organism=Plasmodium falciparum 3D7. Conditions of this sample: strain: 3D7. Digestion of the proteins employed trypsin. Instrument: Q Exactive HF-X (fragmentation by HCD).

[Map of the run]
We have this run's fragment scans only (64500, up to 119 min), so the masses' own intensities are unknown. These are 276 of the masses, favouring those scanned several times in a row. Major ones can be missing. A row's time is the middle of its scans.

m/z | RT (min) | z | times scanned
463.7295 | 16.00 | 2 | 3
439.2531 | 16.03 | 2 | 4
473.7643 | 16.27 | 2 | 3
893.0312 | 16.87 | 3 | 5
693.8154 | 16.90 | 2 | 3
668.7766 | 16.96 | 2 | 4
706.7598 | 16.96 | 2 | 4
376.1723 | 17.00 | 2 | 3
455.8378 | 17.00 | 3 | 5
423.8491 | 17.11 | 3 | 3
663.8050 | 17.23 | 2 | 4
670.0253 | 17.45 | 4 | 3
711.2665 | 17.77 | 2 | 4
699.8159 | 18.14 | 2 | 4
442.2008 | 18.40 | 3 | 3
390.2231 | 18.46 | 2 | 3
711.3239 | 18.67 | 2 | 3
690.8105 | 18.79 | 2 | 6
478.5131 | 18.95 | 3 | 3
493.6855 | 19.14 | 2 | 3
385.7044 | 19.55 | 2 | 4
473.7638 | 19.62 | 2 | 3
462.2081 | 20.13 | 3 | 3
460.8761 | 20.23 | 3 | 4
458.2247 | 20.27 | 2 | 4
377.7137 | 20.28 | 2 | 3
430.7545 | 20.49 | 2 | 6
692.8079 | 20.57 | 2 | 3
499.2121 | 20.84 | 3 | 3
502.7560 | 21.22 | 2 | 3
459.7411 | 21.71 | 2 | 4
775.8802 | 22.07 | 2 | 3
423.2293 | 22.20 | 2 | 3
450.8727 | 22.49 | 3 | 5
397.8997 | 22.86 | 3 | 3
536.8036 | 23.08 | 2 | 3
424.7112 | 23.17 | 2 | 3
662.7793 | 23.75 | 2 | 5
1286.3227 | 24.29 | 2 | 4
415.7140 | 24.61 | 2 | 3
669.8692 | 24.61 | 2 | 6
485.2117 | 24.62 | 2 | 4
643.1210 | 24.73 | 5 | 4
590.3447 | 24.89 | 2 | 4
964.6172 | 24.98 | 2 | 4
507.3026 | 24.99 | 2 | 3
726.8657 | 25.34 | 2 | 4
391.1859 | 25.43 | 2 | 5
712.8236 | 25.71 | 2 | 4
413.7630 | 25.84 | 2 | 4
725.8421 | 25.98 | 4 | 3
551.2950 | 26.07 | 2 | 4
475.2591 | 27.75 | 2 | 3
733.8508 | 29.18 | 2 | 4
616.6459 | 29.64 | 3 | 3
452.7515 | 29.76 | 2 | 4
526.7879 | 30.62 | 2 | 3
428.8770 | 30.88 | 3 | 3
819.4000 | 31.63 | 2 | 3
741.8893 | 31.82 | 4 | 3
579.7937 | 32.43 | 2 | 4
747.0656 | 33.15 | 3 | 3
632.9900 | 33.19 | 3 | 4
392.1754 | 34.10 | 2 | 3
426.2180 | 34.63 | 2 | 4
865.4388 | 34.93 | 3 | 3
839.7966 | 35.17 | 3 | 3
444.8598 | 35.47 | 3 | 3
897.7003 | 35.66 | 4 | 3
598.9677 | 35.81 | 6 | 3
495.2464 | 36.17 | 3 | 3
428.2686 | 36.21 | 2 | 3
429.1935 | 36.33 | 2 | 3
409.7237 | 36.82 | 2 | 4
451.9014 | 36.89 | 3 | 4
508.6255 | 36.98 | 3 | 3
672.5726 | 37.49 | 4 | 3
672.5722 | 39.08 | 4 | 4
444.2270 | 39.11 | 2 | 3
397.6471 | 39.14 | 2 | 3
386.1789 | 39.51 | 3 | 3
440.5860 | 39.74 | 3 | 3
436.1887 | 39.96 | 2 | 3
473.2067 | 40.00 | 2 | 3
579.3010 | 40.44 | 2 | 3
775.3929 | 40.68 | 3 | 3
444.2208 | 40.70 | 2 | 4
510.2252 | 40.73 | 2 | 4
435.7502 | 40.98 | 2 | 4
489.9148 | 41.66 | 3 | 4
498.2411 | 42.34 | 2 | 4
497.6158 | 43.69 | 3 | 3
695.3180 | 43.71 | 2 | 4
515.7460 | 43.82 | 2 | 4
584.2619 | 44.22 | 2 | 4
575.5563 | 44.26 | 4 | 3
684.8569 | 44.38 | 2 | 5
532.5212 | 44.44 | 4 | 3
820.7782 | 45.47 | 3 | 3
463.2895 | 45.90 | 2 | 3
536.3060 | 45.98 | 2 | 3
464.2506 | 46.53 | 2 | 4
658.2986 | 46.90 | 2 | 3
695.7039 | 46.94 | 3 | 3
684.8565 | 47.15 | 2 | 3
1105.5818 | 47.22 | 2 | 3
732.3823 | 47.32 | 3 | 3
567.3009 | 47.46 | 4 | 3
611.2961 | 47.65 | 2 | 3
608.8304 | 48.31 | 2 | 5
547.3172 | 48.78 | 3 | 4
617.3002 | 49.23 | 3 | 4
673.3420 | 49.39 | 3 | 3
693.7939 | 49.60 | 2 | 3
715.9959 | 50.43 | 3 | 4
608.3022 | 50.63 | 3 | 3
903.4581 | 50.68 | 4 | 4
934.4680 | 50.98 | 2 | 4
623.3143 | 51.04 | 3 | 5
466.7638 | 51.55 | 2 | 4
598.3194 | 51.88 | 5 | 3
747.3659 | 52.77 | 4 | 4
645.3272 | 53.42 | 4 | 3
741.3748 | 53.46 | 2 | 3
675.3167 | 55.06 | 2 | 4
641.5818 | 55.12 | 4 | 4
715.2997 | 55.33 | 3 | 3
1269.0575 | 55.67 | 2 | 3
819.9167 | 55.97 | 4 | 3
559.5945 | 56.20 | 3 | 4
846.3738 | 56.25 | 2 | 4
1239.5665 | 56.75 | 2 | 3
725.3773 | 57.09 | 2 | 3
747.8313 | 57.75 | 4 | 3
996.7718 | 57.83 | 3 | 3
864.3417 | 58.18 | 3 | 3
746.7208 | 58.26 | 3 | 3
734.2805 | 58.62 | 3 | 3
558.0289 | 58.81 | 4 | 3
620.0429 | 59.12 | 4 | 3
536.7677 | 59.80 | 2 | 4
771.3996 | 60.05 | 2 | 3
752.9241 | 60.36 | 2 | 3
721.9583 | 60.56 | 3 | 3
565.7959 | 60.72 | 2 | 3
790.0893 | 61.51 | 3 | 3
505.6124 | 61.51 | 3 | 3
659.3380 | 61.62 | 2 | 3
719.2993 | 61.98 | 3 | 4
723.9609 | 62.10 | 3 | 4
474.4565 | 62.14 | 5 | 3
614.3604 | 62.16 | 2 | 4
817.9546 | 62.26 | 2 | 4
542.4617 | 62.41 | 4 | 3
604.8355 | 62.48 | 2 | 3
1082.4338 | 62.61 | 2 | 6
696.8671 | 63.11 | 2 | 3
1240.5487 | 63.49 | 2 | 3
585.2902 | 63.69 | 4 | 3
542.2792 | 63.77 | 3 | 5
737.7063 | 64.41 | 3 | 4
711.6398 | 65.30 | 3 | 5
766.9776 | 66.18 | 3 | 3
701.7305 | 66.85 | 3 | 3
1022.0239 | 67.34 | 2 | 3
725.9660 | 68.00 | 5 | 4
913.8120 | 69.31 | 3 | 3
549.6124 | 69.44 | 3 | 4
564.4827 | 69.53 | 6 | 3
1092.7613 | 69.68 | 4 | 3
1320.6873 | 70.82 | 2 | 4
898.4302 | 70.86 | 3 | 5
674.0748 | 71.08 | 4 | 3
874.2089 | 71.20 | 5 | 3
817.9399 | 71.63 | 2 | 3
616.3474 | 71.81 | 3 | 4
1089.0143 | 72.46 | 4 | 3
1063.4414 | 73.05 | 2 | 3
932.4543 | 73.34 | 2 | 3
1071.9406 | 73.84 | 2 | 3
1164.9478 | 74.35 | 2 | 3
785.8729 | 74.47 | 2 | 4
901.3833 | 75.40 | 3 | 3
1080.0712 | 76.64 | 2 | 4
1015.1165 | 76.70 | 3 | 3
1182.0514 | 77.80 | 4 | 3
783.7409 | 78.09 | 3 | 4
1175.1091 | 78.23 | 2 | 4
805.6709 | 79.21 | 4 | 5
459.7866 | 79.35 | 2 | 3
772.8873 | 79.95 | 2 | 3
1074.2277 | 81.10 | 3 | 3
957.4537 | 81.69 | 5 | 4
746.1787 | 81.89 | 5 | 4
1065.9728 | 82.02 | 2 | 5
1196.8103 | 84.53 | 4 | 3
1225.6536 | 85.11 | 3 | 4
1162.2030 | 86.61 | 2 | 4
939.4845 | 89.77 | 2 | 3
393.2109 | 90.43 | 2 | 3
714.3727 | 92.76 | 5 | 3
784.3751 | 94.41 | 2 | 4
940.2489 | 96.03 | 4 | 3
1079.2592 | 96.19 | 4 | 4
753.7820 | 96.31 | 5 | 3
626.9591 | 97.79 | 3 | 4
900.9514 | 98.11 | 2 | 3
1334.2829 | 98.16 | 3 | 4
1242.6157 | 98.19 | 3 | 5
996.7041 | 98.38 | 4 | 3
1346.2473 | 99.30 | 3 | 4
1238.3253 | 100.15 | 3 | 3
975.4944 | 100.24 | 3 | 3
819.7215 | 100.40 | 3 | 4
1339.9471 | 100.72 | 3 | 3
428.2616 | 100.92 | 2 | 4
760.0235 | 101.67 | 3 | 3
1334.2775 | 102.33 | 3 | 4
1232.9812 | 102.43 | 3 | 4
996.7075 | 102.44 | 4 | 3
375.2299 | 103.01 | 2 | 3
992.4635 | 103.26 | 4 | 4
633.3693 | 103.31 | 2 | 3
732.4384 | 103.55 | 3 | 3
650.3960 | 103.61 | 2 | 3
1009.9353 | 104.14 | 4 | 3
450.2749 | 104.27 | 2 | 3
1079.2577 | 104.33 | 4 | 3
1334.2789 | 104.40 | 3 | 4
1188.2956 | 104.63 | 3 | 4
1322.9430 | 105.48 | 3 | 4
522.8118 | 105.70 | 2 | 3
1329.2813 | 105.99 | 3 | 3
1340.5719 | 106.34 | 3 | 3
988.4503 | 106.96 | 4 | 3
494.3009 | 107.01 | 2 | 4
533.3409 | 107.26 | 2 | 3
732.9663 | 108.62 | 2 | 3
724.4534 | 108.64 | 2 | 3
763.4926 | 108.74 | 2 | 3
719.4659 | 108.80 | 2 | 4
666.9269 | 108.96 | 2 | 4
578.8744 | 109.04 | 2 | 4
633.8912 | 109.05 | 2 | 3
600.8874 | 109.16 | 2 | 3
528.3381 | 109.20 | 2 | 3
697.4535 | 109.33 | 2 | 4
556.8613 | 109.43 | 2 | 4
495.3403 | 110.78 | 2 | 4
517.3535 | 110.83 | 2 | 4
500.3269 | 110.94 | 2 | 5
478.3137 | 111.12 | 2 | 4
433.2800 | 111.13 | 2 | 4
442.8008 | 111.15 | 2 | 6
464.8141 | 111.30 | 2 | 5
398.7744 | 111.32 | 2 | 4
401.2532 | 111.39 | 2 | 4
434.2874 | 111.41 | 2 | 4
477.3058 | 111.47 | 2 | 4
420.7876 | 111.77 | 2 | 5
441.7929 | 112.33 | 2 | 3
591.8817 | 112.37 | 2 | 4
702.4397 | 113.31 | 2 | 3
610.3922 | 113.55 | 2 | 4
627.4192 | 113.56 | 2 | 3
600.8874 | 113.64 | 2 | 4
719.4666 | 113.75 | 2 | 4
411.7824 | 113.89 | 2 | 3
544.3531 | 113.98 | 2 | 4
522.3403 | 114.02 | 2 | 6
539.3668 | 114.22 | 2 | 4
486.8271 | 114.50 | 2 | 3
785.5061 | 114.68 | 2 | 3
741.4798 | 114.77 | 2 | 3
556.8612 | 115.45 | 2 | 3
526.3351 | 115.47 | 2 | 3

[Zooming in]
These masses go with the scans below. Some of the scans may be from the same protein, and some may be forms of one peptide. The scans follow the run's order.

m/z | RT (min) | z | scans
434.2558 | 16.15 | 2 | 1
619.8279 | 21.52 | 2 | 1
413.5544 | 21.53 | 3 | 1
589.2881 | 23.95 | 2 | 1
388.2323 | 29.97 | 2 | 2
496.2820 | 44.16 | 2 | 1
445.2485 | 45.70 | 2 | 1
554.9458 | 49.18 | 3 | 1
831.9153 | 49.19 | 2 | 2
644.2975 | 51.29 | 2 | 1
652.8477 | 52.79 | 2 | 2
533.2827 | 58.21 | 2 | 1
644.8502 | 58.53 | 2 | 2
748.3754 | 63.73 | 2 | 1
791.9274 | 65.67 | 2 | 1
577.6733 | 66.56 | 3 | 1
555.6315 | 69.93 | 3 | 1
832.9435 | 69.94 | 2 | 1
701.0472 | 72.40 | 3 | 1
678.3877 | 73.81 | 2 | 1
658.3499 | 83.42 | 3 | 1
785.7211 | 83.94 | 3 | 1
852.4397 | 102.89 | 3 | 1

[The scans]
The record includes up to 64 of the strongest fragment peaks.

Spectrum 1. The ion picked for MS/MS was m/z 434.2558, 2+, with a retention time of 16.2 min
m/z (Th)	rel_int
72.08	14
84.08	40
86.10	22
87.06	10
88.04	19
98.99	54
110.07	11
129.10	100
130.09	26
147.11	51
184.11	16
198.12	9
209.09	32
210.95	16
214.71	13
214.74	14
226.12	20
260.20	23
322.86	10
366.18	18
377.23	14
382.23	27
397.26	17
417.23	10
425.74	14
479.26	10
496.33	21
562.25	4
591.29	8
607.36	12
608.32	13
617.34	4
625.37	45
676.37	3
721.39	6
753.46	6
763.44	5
Leading candidate: NKEVHLK
Reliability: firm, 99%
Source protein: Pyruvate kinase (PF3D7_0626800, C6KTA4)
Annotation: 129.10 [y1-H2O], 147.11 [y1], 625.37 [y5], 84.08 [K-NH3 immonium], 130.09 [y1-NH3], 260.20 [y2], 86.10 [L/I immonium], 496.33 [y4], 226.12 [b2-NH3], 366.18 [internal-EVH], 397.26 [y3], 425.74 [precursor-NH3^2], 72.08 [V immonium], 377.23 [y6^2], 608.32 [b5], 607.36 [y5-H2O], 110.07 [H immonium], 87.06 [a1], 479.26 [internal-EVHL], 591.29 [b5-NH3], 721.39 [b6], 753.46 [y6]

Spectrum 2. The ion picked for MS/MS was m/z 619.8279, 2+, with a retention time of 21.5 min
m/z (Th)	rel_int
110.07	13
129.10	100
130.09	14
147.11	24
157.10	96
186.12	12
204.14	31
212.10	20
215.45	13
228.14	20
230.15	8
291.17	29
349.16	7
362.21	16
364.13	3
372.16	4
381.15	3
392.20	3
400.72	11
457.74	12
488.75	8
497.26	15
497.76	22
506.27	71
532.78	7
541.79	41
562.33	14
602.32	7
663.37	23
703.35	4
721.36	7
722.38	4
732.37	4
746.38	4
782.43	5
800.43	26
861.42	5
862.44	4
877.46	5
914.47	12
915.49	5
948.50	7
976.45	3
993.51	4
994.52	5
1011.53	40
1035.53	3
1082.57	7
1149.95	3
Leading candidate: GVAPNHTSLASGK
Reliability: firm, 99%
Source protein: 40S ribosomal protein S19 (PF3D7_0422400, Q8IFP2)
Annotation: 129.10 [a2], 157.10 [b2], 506.27 [y10^2], 541.79 [y11^2], 1011.53 [y10], 204.14 [y2], 291.17 [y3], 800.43 [y8], 147.11 [y1], 663.37 [y7], 497.76 [y10-NH3^2], 212.10 [internal-PN], 228.14 [b3], 362.21 [y4], 497.26 [y10-H2O^2], 130.09 [y1-NH3], 562.33 [y6], 110.07 [H immonium], 914.47 [y9], 186.12 [y2-H2O], 457.74 [y9^2], 400.72 [y8^2], 349.16 [internal-PNH], 532.78 [y11-H2O^2], 1082.57 [y11], 948.50 [b10], 782.43 [y8-H2O], 877.46 [b9], 993.51 [y10-H2O], 1035.53 [b11], 392.20 [y8-NH3^2]

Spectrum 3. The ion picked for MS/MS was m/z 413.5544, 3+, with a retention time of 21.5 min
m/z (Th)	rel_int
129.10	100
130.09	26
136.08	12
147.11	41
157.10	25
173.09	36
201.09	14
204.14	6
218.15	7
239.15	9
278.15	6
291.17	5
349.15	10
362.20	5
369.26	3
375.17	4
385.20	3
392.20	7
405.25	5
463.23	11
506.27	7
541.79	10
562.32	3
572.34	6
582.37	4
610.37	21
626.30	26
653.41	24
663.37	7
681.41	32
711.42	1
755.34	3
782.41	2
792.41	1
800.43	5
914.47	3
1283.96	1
Same neutral mass as scan 2, in a different charge state and at about the same time. Recurring here: that scan's y3, y4, y6, y7, y8, y9, y10^2 and y11^2.
Leading candidate: GVAPNHTSLASGK
Reliability: firm, 99%
Source protein: 40S ribosomal protein S19 (PF3D7_0422400, Q8IFP2)
Annotation: 129.10 [a2], 147.11 [y1], 173.09 [y4-NH3^2], 130.09 [y1-NH3], 157.10 [b2], 541.79 [y11^2], 506.27 [y10^2], 663.37 [y7], 204.14 [y2], 291.17 [y3], 800.43 [y8], 362.20 [y4], 562.32 [y6], 914.47 [y9], 782.41 [y8-H2O]
Apparently also in the isolation window: AEYANMK, 2+, precursor 413.69. Ions: 201.09 [b2], 278.15 [y2], 392.20 [y3], 463.23 [y4], 626.30 [y5], 755.34 [y6]

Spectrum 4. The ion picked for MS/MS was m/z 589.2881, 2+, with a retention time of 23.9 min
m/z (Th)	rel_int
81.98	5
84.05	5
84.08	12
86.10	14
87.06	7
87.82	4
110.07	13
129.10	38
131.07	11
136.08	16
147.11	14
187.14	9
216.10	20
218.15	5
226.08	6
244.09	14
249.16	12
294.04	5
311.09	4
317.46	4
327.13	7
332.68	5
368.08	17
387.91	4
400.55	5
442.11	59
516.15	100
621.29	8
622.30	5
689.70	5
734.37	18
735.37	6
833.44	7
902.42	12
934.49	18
Leading candidate: NETVLNSSGEK
Reliability: firm, 99%
Source protein: THUMP domain-containing protein (PF3D7_1249100, Q8I4U3)
Annotation: 129.10 [y1-H2O], 216.10 [a2], 734.37 [y7], 934.49 [y9], 147.11 [y1], 86.10 [L/I immonium], 244.09 [b2], 902.42 [b9], 84.08 [K-NH3 immonium], 621.29 [y6], 327.13 [b3-H2O], 833.44 [y8], 87.06 [a1], 226.08 [b2-H2O], 84.05 [E-H2O immonium]

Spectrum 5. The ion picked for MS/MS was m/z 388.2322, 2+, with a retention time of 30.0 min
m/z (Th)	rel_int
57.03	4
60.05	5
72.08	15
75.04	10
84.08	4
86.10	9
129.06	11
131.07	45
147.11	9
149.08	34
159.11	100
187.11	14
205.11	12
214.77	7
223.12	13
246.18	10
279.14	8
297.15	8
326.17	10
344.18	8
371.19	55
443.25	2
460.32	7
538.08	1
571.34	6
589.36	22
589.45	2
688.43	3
Leading candidate: SVETLVK
Reliability: good, 90%
Source protein: Pyruvate kinase (PF3D7_0626800, C6KTA4)
Annotation: 159.11 [a2], 589.36 [y5], 72.08 [V immonium], 187.11 [b2], 246.18 [y2], 326.17 [internal-ETL-H2O], 147.11 [y1], 86.10 [L/I immonium], 344.18 [internal-ETL], 460.32 [y4], 571.34 [y5-H2O], 60.05 [a1], 84.08 [K-NH3 immonium], 688.43 [y6], 443.25 [internal-VETL]

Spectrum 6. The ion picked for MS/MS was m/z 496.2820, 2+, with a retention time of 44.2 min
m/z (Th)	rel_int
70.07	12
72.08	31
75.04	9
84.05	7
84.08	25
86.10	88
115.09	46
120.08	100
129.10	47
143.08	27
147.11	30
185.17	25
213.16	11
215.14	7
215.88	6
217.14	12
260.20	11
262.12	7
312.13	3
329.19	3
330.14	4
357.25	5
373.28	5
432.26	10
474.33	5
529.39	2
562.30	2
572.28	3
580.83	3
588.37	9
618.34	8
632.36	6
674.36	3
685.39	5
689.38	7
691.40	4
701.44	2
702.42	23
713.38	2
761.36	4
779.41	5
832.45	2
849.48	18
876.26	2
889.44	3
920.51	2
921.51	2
Leading candidate: AAFNNTLLK
Reliability: firm, 99%
Source protein: GPI-anchored micronemal antigen (PF3D7_0828800, Q8IBB9)
Annotation: 120.08 [F immonium], 86.10 [L/I immonium], 129.10 [y1-H2O], 115.09 [a2], 147.11 [y1], 143.08 [b2], 84.08 [K-NH3 immonium], 702.42 [y6], 849.48 [y7], 260.20 [y2], 588.37 [y5], 262.12 [internal-FN], 215.14 [internal-TL], 373.28 [y3], 685.39 [y6-NH3], 474.33 [y4], 330.14 [internal-NNT], 312.13 [internal-NNT-H2O], 329.19 [internal-NTL], 832.45 [y7-NH3], 920.51 [y8]

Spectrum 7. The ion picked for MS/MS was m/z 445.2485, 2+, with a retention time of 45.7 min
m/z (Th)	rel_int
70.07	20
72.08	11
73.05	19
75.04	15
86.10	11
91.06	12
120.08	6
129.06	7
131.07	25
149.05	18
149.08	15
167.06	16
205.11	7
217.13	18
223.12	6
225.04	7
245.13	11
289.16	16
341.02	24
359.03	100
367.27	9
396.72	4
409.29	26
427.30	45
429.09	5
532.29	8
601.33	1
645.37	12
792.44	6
Leading candidate: no confident match

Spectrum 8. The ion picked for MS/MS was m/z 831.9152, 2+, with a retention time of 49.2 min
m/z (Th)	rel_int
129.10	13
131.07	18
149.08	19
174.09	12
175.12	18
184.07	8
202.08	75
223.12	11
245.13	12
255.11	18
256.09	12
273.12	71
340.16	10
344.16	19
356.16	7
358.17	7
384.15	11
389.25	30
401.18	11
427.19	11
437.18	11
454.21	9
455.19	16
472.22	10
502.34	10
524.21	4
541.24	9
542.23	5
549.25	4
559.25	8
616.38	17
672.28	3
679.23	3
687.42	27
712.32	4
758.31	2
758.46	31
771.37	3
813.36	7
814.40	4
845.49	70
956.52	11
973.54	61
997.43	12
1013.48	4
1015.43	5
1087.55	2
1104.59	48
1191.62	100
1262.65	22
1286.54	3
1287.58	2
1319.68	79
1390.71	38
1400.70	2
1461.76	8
Leading candidate: NSAAGASMQSAANITLR
Reliability: firm, 99%
Source protein: Pyruvate kinase (PF3D7_0626800, C6KTA4)
Annotation: 1191.62 [y11], 1319.68 [y13], 202.08 [b2], 273.12 [b3], 845.49 [y8], 973.54 [y9], 1104.59 [y10], 1390.71 [y14], 758.46 [y7], 389.25 [y3], 687.42 [y6], 1262.65 [y12], 344.16 [b4], 175.12 [y1], 255.11 [b3-H2O], 616.38 [y5], 455.19 [b6-NH3], 245.13 [a3], 174.09 [a2], 256.09 [b3-NH3], 956.52 [y9-NH3], 384.15 [b5-NH3], 401.18 [b5], 472.22 [b6], 502.34 [y4], 541.24 [b7-H2O], 454.21 [b6-H2O], 559.25 [b7], 184.07 [b2-H2O], 1461.76 [y15], 358.17 [internal-QSAA], 542.23 [b7-NH3], 672.28 [b8-H2O], 1087.55 [y10-NH3]

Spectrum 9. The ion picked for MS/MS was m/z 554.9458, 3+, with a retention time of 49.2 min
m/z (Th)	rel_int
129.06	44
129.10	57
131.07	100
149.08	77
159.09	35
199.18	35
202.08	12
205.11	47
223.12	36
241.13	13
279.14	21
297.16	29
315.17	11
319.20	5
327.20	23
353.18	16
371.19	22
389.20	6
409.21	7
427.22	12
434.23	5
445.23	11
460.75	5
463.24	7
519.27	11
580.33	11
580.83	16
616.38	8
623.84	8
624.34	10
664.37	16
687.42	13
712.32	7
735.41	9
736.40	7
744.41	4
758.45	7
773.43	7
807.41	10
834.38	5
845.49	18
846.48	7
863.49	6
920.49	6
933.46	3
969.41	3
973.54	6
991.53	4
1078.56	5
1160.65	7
The same neutral mass as scan 8, in a different charge state and at about the same time. Recurring here: scan 8's b2, y5, y6, y7, y8 and y9.
Leading candidate: NSAAGASMQSAANITLR
Reliability: good, 90%
Source protein: Pyruvate kinase (PF3D7_0626800, C6KTA4)
Annotation: 845.49 [y8], 687.42 [y6], 202.08 [b2], 616.38 [y5], 758.45 [y7], 973.54 [y9]

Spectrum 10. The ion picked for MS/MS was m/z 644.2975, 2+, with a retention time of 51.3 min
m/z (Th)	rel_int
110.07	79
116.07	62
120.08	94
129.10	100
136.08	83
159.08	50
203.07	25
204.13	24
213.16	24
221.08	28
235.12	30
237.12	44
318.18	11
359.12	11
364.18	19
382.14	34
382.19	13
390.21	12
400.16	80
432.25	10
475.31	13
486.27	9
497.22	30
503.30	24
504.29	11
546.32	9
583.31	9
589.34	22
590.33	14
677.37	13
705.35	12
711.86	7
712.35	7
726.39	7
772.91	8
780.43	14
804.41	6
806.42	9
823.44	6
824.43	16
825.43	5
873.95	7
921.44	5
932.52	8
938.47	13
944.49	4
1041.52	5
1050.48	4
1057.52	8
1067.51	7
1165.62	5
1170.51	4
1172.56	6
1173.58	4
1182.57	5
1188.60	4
Leading candidate: KFNISSFNEDS
Reliability: firm, 99%
Source protein: THUMP domain-containing protein (PF3D7_1249100, Q8I4U3)
Annotation: 120.08 [F immonium], 221.08 [y2], 203.07 [y2-H2O], 503.30 [b4], 824.43 [b7], 590.33 [b5], 475.31 [a4], 938.47 [b8], 677.37 [b6], 390.21 [b3], 359.12 [internal-NED], 486.27 [b4-NH3], 806.42 [b7-H2O], 1067.51 [b9], 921.44 [b8-NH3], 1050.48 [b9-NH3]

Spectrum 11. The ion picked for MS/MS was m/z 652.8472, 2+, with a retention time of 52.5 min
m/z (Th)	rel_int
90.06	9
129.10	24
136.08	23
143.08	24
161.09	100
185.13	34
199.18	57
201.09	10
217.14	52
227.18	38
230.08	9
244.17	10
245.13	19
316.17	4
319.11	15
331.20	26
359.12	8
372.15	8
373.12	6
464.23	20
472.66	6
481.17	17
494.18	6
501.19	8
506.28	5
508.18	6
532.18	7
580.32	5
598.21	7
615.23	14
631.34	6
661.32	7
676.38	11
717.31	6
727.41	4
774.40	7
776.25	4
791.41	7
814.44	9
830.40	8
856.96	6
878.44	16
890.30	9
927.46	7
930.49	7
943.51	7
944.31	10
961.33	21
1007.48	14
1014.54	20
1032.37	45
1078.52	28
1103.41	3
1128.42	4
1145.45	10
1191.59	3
Leading candidate: ILAESDGIM[Oxidation]IAR
Reliability: firm, 99%
Source protein: Pyruvate kinase (PF3D7_0626800, C6KTA4)
Annotation: 199.18 [a2], 227.18 [b2], 1078.52 [y10], 878.44 [y8], 1007.48 [y9], 676.38 [y6], 814.44 [y8-CH4SO], 791.41 [y7], 506.28 [y4], 727.41 [y7-CH4SO], 1191.59 [y11]

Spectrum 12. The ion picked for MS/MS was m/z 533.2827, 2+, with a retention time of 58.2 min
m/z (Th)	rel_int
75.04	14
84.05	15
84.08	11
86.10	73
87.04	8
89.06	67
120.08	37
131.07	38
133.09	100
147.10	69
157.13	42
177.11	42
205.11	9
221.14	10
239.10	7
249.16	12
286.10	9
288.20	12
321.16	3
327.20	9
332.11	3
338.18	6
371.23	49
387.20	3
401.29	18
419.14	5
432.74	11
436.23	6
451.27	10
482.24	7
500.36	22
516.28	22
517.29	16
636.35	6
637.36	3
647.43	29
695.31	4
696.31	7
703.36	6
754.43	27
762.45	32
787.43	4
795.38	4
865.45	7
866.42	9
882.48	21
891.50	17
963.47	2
Leading candidate: SSEDFVILR
Reliability: firm, 99%
Source protein: Falcilysin (FLN, Q76NL8)
Annotation: 86.10 [L/I immonium], 120.08 [F immonium], 762.45 [y6], 647.43 [y5], 500.36 [y4], 401.29 [y3], 891.50 [y7], 84.05 [E-H2O immonium], 288.20 [y2], 286.10 [b3-H2O], 419.14 [b4], 332.11 [internal-SED]

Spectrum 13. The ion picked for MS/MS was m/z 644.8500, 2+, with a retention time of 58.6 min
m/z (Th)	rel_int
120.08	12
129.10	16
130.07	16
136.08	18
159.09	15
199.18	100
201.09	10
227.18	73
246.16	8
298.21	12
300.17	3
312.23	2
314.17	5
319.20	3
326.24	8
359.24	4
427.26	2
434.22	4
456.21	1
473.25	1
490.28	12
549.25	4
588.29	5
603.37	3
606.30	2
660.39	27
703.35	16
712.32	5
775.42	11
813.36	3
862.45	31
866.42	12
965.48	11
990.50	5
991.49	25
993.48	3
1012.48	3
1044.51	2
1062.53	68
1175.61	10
Against scan 11, the neutral mass is about 15.99 Da lighter. Shared peaks include scan 11's b2. Shifted by that mass: that scan's y4 to 490.28, y6 to 660.39, y7 to 775.42, y8 to 862.45, y9 to 991.49.
Leading candidate: ILAESDGIMIAR
Reliability: firm, 99%
Source protein: Pyruvate kinase (PF3D7_0626800, C6KTA4)
Annotation: 199.18 [a2], 227.18 [b2], 1062.53 [y10], 862.45 [y8], 660.39 [y6], 991.49 [y9], 490.28 [y4], 298.21 [b3], 775.42 [y7], 1175.61 [y11], 201.09 [internal-AE], 246.16 [y2], 314.17 [internal-LAE], 359.24 [y3], 603.37 [y5], 427.26 [b4], 473.25 [y4-NH3]

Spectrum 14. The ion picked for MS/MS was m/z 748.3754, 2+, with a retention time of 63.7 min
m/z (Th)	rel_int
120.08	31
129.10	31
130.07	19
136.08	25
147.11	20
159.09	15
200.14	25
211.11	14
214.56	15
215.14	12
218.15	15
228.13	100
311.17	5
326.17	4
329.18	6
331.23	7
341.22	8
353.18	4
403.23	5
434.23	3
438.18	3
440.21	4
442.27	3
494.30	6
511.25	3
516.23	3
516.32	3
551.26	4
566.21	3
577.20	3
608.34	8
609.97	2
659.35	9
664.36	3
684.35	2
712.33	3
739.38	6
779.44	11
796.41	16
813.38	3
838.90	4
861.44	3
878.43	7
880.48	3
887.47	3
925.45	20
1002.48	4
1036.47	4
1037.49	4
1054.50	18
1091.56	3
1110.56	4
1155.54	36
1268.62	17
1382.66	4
Leading candidate: INITEEGMNYLAK
Reliability: firm, 99%
Source protein: RuvB-like helicase (PF3D7_1106000, Q8IIU3)
Annotation: 228.13 [b2], 1155.54 [y10], 129.10 [y1-H2O], 136.08 [Y immonium], 200.14 [a2], 925.45 [y8], 147.11 [y1], 1054.50 [y9], 1268.62 [y11], 796.41 [y7], 218.15 [y2], 211.11 [b2-NH3], 215.14 [internal-IT], 608.34 [y5], 341.22 [b3], 331.23 [y3], 739.38 [y6], 494.30 [y4], 329.18 [internal-NIT], 311.17 [internal-NIT-H2O], 1382.66 [y12], 1036.47 [y9-H2O], 442.27 [b4]

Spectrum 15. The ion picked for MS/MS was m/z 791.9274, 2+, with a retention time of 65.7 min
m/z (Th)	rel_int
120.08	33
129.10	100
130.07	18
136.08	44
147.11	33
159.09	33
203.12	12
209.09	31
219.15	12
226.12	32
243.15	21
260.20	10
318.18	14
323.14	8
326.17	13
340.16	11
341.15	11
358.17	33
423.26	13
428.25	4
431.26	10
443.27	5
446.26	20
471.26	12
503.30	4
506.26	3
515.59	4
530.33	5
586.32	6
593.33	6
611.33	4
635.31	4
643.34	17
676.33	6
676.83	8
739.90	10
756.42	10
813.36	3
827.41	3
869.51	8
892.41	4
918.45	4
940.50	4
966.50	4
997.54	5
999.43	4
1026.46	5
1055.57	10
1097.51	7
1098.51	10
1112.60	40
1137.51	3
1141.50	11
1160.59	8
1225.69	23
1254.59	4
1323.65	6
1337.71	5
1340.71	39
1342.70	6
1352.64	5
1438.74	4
Leading candidate: NKDLGGELLGYYIK
Reliability: firm, 99%
Source protein: eIF3h C-terminal domain-containing protein (PF3D7_1419700, Q8ILQ3)
Annotation: 129.10 [y1-H2O], 136.08 [Y immonium], 1112.60 [y10], 1340.71 [y12], 147.11 [y1], 358.17 [b3], 226.12 [b2-NH3], 1225.69 [y11], 243.15 [b2], 643.34 [y5], 423.26 [y3], 471.26 [b4], 341.15 [b3-NH3], 340.16 [b3-H2O], 756.42 [y6], 1055.57 [y9], 260.20 [y2], 869.51 [y7], 1160.59 [b11], 1323.65 [b12], 586.32 [y4], 997.54 [b10], 940.50 [b9], 827.41 [b8]

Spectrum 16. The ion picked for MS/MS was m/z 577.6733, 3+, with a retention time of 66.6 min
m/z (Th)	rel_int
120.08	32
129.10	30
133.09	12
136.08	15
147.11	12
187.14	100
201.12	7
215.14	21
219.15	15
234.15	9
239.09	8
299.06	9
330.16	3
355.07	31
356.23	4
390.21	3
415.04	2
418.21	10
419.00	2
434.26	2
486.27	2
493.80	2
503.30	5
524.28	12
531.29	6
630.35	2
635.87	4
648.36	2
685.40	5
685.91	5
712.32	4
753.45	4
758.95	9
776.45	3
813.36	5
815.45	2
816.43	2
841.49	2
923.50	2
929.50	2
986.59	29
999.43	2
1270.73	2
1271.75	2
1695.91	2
Leading candidate: TIFVGNIPIKDVSISK
Reliability: firm, 99%
Source protein: RNA-binding protein 34, putative (PF3D7_1020000, Q8IJK1)
Annotation: 187.14 [a2], 120.08 [F immonium], 129.10 [y1-H2O], 986.59 [y9], 215.14 [b2], 147.11 [y1], 418.21 [internal-FVGN], 234.15 [y2], 758.95 [y14^2], 201.12 [internal-SI], 685.91 [y13^2+i], 685.40 [y13^2], 635.87 [y12^2], 776.45 [y7], 434.26 [y4], 648.36 [y6], 493.80 [y9^2], 630.35 [y6-H2O], 1271.75 [y12+i], 1270.73 [y12]

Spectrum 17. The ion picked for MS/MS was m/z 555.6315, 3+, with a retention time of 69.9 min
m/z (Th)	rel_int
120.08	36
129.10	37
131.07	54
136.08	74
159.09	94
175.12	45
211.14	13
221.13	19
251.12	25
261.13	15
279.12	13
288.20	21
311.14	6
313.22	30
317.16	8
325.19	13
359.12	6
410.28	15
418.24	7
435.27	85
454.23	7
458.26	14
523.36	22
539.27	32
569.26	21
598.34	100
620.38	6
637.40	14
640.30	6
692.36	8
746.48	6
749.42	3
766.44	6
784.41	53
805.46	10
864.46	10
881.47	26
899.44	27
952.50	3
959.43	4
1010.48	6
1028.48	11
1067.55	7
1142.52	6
Leading candidate: KLAPLNEDWYFIR
Reliability: firm, 99%
Source protein: 40S ribosomal protein S19 (PF3D7_0422400, Q8IFP2)
Annotation: 598.34 [y4], 159.09 [W immonium], 435.27 [y3], 136.08 [Y immonium], 784.41 [y5], 175.12 [y1], 120.08 [F immonium], 313.22 [b3], 899.44 [y6], 881.47 [b8], 523.36 [b5], 569.26 [internal-PLNED], 288.20 [y2], 410.28 [b4], 637.40 [b6], 211.14 [internal-PL], 325.19 [internal-PLN], 1028.48 [y7], 864.46 [b8-NH3], 418.24 [y3-NH3], 454.23 [internal-PLNE], 1067.55 [b9], 1010.48 [y7-H2O], 620.38 [b6-NH3], 311.14 [internal-YF], 1142.52 [y8], 359.12 [internal-NED], 749.42 [b7-NH3]

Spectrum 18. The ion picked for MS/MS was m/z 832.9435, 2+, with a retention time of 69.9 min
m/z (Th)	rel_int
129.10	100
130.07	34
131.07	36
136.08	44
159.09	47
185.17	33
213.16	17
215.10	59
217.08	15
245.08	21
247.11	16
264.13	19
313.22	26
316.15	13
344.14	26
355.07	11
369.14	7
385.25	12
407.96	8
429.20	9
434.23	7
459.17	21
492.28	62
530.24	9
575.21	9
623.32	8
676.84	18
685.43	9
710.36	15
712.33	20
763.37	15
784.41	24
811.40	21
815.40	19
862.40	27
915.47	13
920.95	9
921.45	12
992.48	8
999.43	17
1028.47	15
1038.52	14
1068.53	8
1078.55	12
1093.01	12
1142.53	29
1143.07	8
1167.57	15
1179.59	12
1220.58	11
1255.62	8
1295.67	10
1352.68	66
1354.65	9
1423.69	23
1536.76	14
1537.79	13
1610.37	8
Same neutral mass as scan 17, at another charge and at about the same time. The peaks in common include scan 17's b3, y5, y7 and y8.
Leading candidate: KLAPLNEDWYFIR
Reliability: firm, 99%
Source protein: 40S ribosomal protein S19 (PF3D7_0422400, Q8IFP2)
Annotation: 1352.68 [y10], 159.09 [W immonium], 136.08 [Y immonium], 1142.53 [y8], 313.22 [b3], 784.41 [y5], 1423.69 [y11], 676.84 [y10^2], 1028.47 [y7], 1536.76 [y12], 1255.62 [y9]

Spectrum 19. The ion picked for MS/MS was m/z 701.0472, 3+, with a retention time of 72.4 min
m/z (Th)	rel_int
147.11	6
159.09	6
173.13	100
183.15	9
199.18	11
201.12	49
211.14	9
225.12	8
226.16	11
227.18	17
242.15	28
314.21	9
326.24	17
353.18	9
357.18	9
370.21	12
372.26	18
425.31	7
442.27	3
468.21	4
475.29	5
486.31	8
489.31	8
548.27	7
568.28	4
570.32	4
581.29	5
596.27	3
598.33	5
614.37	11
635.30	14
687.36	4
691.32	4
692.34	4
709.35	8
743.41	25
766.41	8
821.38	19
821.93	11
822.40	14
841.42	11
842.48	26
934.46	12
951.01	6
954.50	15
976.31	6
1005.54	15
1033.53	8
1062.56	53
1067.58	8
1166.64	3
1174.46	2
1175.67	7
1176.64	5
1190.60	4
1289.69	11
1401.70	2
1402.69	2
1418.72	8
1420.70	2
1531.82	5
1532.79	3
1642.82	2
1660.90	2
Leading candidate: SILQQLENLGYVEQNPKK
Reliability: firm, 99%
Source protein: 40S ribosomal protein S19 (PF3D7_0422400, Q8IFP2)
Annotation: 173.13 [a2], 1062.56 [y9], 201.12 [b2], 242.15 [internal-LQ], 842.48 [y7], 743.41 [y6], 372.26 [y3], 227.18 [internal-IL], 1005.54 [y8], 370.21 [internal-LQQ], 199.18 [internal-IL-CO], 821.93 [y14-NH3^2], 614.37 [y5], 1289.69 [y11], 226.16 [internal-PK], 357.18 [internal-LEN], 314.21 [b3], 1418.72 [y12], 486.31 [y4], 766.41 [y13^2], 951.01 [y16^2], 147.11 [y1], 1531.82 [y13], 570.32 [b5], 442.27 [b4], 1401.70 [y12-NH3]

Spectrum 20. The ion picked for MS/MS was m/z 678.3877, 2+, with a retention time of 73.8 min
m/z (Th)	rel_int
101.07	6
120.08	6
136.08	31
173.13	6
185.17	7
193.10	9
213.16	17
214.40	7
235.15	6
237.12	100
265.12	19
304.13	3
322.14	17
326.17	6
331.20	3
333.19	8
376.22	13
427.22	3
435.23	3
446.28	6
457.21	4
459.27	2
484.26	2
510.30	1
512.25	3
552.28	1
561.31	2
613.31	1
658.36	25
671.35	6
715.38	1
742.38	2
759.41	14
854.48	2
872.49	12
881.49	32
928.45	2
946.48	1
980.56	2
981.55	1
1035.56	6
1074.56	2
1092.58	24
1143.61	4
Leading candidate: IVYVPLPDINGR
Reliability: good, 90%
Source protein: ATP-dependent zinc metalloprotease FTSH 1 (PF3D7_1239700, Q8I526)
Annotation: 881.49 [y8], 136.08 [Y immonium], 213.16 [b2], 376.22 [b3], 185.17 [a2], 671.35 [y6], 326.17 [internal-LPD], 1143.61 [y10], 459.27 [y4], 980.56 [y9]
Apparently also in the isolation window: TYGYLTPDLWK, 2+, precursor 678.84. Ions: 265.12 [b2], 322.14 [b3], 333.19 [y2], 446.28 [y3], 561.31 [y4], 658.36 [y5], 759.41 [y6], 872.49 [y7], 1035.56 [y8], 1092.58 [y9]

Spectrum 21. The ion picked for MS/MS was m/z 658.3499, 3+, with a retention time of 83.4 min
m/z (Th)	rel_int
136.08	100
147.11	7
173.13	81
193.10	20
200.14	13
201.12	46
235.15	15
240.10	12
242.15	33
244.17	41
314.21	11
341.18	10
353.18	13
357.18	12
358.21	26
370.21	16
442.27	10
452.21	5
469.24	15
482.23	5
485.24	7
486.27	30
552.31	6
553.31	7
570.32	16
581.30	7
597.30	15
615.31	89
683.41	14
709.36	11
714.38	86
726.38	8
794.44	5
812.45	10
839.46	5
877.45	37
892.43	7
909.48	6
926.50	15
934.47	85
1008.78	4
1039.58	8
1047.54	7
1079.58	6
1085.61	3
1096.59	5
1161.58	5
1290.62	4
Relative to scan 19, the neutral mass is about 128.09 Da lighter. The peaks in common include that scan's b2, b3, b4, b5 and y1. Moved by the same mass: scan 19's y3 to 244.17 (y2 here), y4 to 358.21 (y3 here), y5 to 486.27 (y4 here), y6 to 615.31 (y5 here), y7 to 714.38 (y6 here).
Leading candidate: SILQQLENLGYVEQNPK
Reliability: firm, 99%
Source protein: 40S ribosomal protein S19 (PF3D7_0422400, Q8IFP2)
Annotation: 136.08 [Y immonium], 615.31 [y5], 714.38 [y6], 934.47 [y8], 173.13 [a2], 201.12 [b2], 244.17 [y2], 877.45 [y7], 242.15 [internal-LQ], 486.27 [y4], 358.21 [y3], 570.32 [b5], 370.21 [internal-LQQ], 597.30 [y5-H2O], 469.24 [y4-NH3], 926.50 [b8], 683.41 [b6], 357.18 [internal-LEN], 314.21 [b3], 341.18 [y3-NH3], 442.27 [b4], 812.45 [b7], 1039.58 [b9], 1047.54 [y9], 485.24 [internal-QLEN], 147.11 [y1], 581.30 [y10^2], 553.31 [b5-NH3], 1079.58 [b10-NH3], 909.48 [b8-NH3], 552.31 [b5-H2O], 794.44 [b7-H2O], 1096.59 [b10], 1161.58 [y10], 1290.62 [y11]

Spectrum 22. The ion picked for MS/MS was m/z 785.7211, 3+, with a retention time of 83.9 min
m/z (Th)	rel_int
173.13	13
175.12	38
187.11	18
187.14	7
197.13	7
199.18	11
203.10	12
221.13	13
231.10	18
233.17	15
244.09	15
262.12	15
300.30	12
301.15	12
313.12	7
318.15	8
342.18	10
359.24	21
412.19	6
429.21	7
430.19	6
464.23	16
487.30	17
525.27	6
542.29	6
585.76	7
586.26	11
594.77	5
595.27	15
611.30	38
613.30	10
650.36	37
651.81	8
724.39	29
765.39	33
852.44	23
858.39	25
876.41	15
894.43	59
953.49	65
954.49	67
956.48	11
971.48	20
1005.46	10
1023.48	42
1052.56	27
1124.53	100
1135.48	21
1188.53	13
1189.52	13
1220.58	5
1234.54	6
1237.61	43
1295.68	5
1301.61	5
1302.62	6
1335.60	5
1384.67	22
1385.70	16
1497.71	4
Leading candidate: FNNAADKN[Deamidated]PSEIVTQIFSMAR at M+1
Reliability: good, 85%
Source protein: THUMP domain-containing protein (PF3D7_1249100, Q8I4U3)
Annotation: 954.49 [y17^2], 953.49 [y8], 175.12 [y1], 611.30 [y5], 724.39 [y6], 1052.56 [y9], 858.39 [b8-H2O], 852.44 [y7], 464.23 [y4], 262.12 [b2], 595.27 [b11^2], 1189.52 [b11], 586.26 [b11-H2O^2], 651.81 [b12^2], 1302.62 [b12], 430.19 [internal-ADKN[Deamidated]]

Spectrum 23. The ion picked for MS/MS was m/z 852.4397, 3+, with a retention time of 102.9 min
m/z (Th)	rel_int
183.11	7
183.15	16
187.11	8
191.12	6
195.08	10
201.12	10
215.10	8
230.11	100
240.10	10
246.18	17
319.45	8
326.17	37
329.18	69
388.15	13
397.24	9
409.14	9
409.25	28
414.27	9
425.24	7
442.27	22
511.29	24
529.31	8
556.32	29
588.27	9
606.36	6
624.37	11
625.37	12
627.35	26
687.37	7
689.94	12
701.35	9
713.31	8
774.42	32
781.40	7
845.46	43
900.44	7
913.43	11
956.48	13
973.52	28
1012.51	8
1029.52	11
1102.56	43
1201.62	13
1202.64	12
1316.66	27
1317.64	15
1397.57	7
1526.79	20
Leading candidate: TQVISLGTNDPLDVEQAFAFYVK
Reliability: firm, 99%
Source protein: Falcilysin (FLN, Q76NL8)
Annotation: 230.11 [b2], 329.18 [b3], 845.46 [y7], 1102.56 [y9], 326.17 [internal-DPL], 774.42 [y6], 556.32 [y4], 973.52 [y8], 409.25 [y3], 1316.66 [y11], 627.35 [y5], 511.29 [b5-H2O], 442.27 [b4], 1526.79 [y13], 246.18 [y2], 1201.62 [y10], 956.48 [y8-NH3], 388.15 [internal-GTND], 1029.52 [b10], 624.37 [b6-H2O], 201.12 [internal-IS], 414.27 [a4], 215.10 [internal-DV], 187.11 [internal-DV-CO], 529.31 [b5], 1012.51 [b10-NH3], 425.24 [b4-NH3], 183.11 [internal-IS-H2O]

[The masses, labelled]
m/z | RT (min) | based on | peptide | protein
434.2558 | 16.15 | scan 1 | NKEVHLK | Pyruvate kinase (C6KTA4)
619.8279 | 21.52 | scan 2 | GVAPNHTSLASGK | 40S ribosomal protein S19 (Q8IFP2)
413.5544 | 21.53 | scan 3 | GVAPNHTSLASGK | 40S ribosomal protein S19 (Q8IFP2)
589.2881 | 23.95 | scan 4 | NETVLNSSGEK | THUMP domain-containing protein (Q8I4U3)
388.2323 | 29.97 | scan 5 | SVETLVK | Pyruvate kinase (C6KTA4)
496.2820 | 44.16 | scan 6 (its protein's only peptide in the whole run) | AAFNNTLLK | GPI-anchored micronemal antigen (Q8IBB9) (rests on one peptide)
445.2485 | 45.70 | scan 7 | not assigned | -
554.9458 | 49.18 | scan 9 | NSAAGASMQSAANITLR | Pyruvate kinase (C6KTA4)
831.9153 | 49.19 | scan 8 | NSAAGASMQSAANITLR | Pyruvate kinase (C6KTA4)
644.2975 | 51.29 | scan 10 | KFNISSFNEDS | THUMP domain-containing protein (Q8I4U3)
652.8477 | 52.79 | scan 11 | ILAESDGIM[Oxidation]IAR | Pyruvate kinase (C6KTA4)
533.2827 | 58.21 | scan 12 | SSEDFVILR | FLN
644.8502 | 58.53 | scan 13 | ILAESDGIMIAR | Pyruvate kinase (C6KTA4)
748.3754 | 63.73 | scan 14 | INITEEGMNYLAK | RuvB-like helicase (Q8IIU3)
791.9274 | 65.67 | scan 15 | NKDLGGELLGYYIK | eIF3h C-terminal domain-containing protein (Q8ILQ3)
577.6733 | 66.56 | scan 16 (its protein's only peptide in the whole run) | TIFVGNIPIKDVSISK | RNA-binding protein 34, putative (Q8IJK1) (rests on one peptide)
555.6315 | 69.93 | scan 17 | KLAPLNEDWYFIR | 40S ribosomal protein S19 (Q8IFP2)
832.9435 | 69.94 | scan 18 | KLAPLNEDWYFIR | 40S ribosomal protein S19 (Q8IFP2)
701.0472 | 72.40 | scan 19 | SILQQLENLGYVEQNPKK | 40S ribosomal protein S19 (Q8IFP2)
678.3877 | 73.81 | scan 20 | IVYVPLPDINGR | ATP-dependent zinc metalloprotease FTSH 1 (Q8I526)
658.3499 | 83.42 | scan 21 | SILQQLENLGYVEQNPK | 40S ribosomal protein S19 (Q8IFP2)
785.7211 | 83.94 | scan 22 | FNNAADKN[Deamidated]PSEIVTQIFSMAR at M+1 | THUMP domain-containing protein (Q8I4U3)
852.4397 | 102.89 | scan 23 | TQVISLGTNDPLDVEQAFAFYVK | FLN

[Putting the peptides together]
- Scans 1, 5, 8, 9, 11 and 13: 4 peptides of Pyruvate kinase (PF3D7_0626800, C6KTA4). These scans cover residues 8-24, 51-57, 115-121 and 268-279 of its 511 residues.
- Scans 2, 3, 17, 18, 19 and 21: 4 peptides of 40S ribosomal protein S19 (PF3D7_0422400, Q8IFP2). These scans cover residues 67-79, 109-121 and 125-142 of its 170 residues.
- Scans 4, 10 and 22: 3 peptides of THUMP domain-containing protein (PF3D7_1249100, Q8I4U3). These scans cover residues 124-144, 306-316 and 382-392 of its 392 residues.
- Scans 12 and 23: 2 peptides of Falcilysin (FLN, Q76NL8). These scans cover residues 96-118 and 775-783 of its 1193 residues.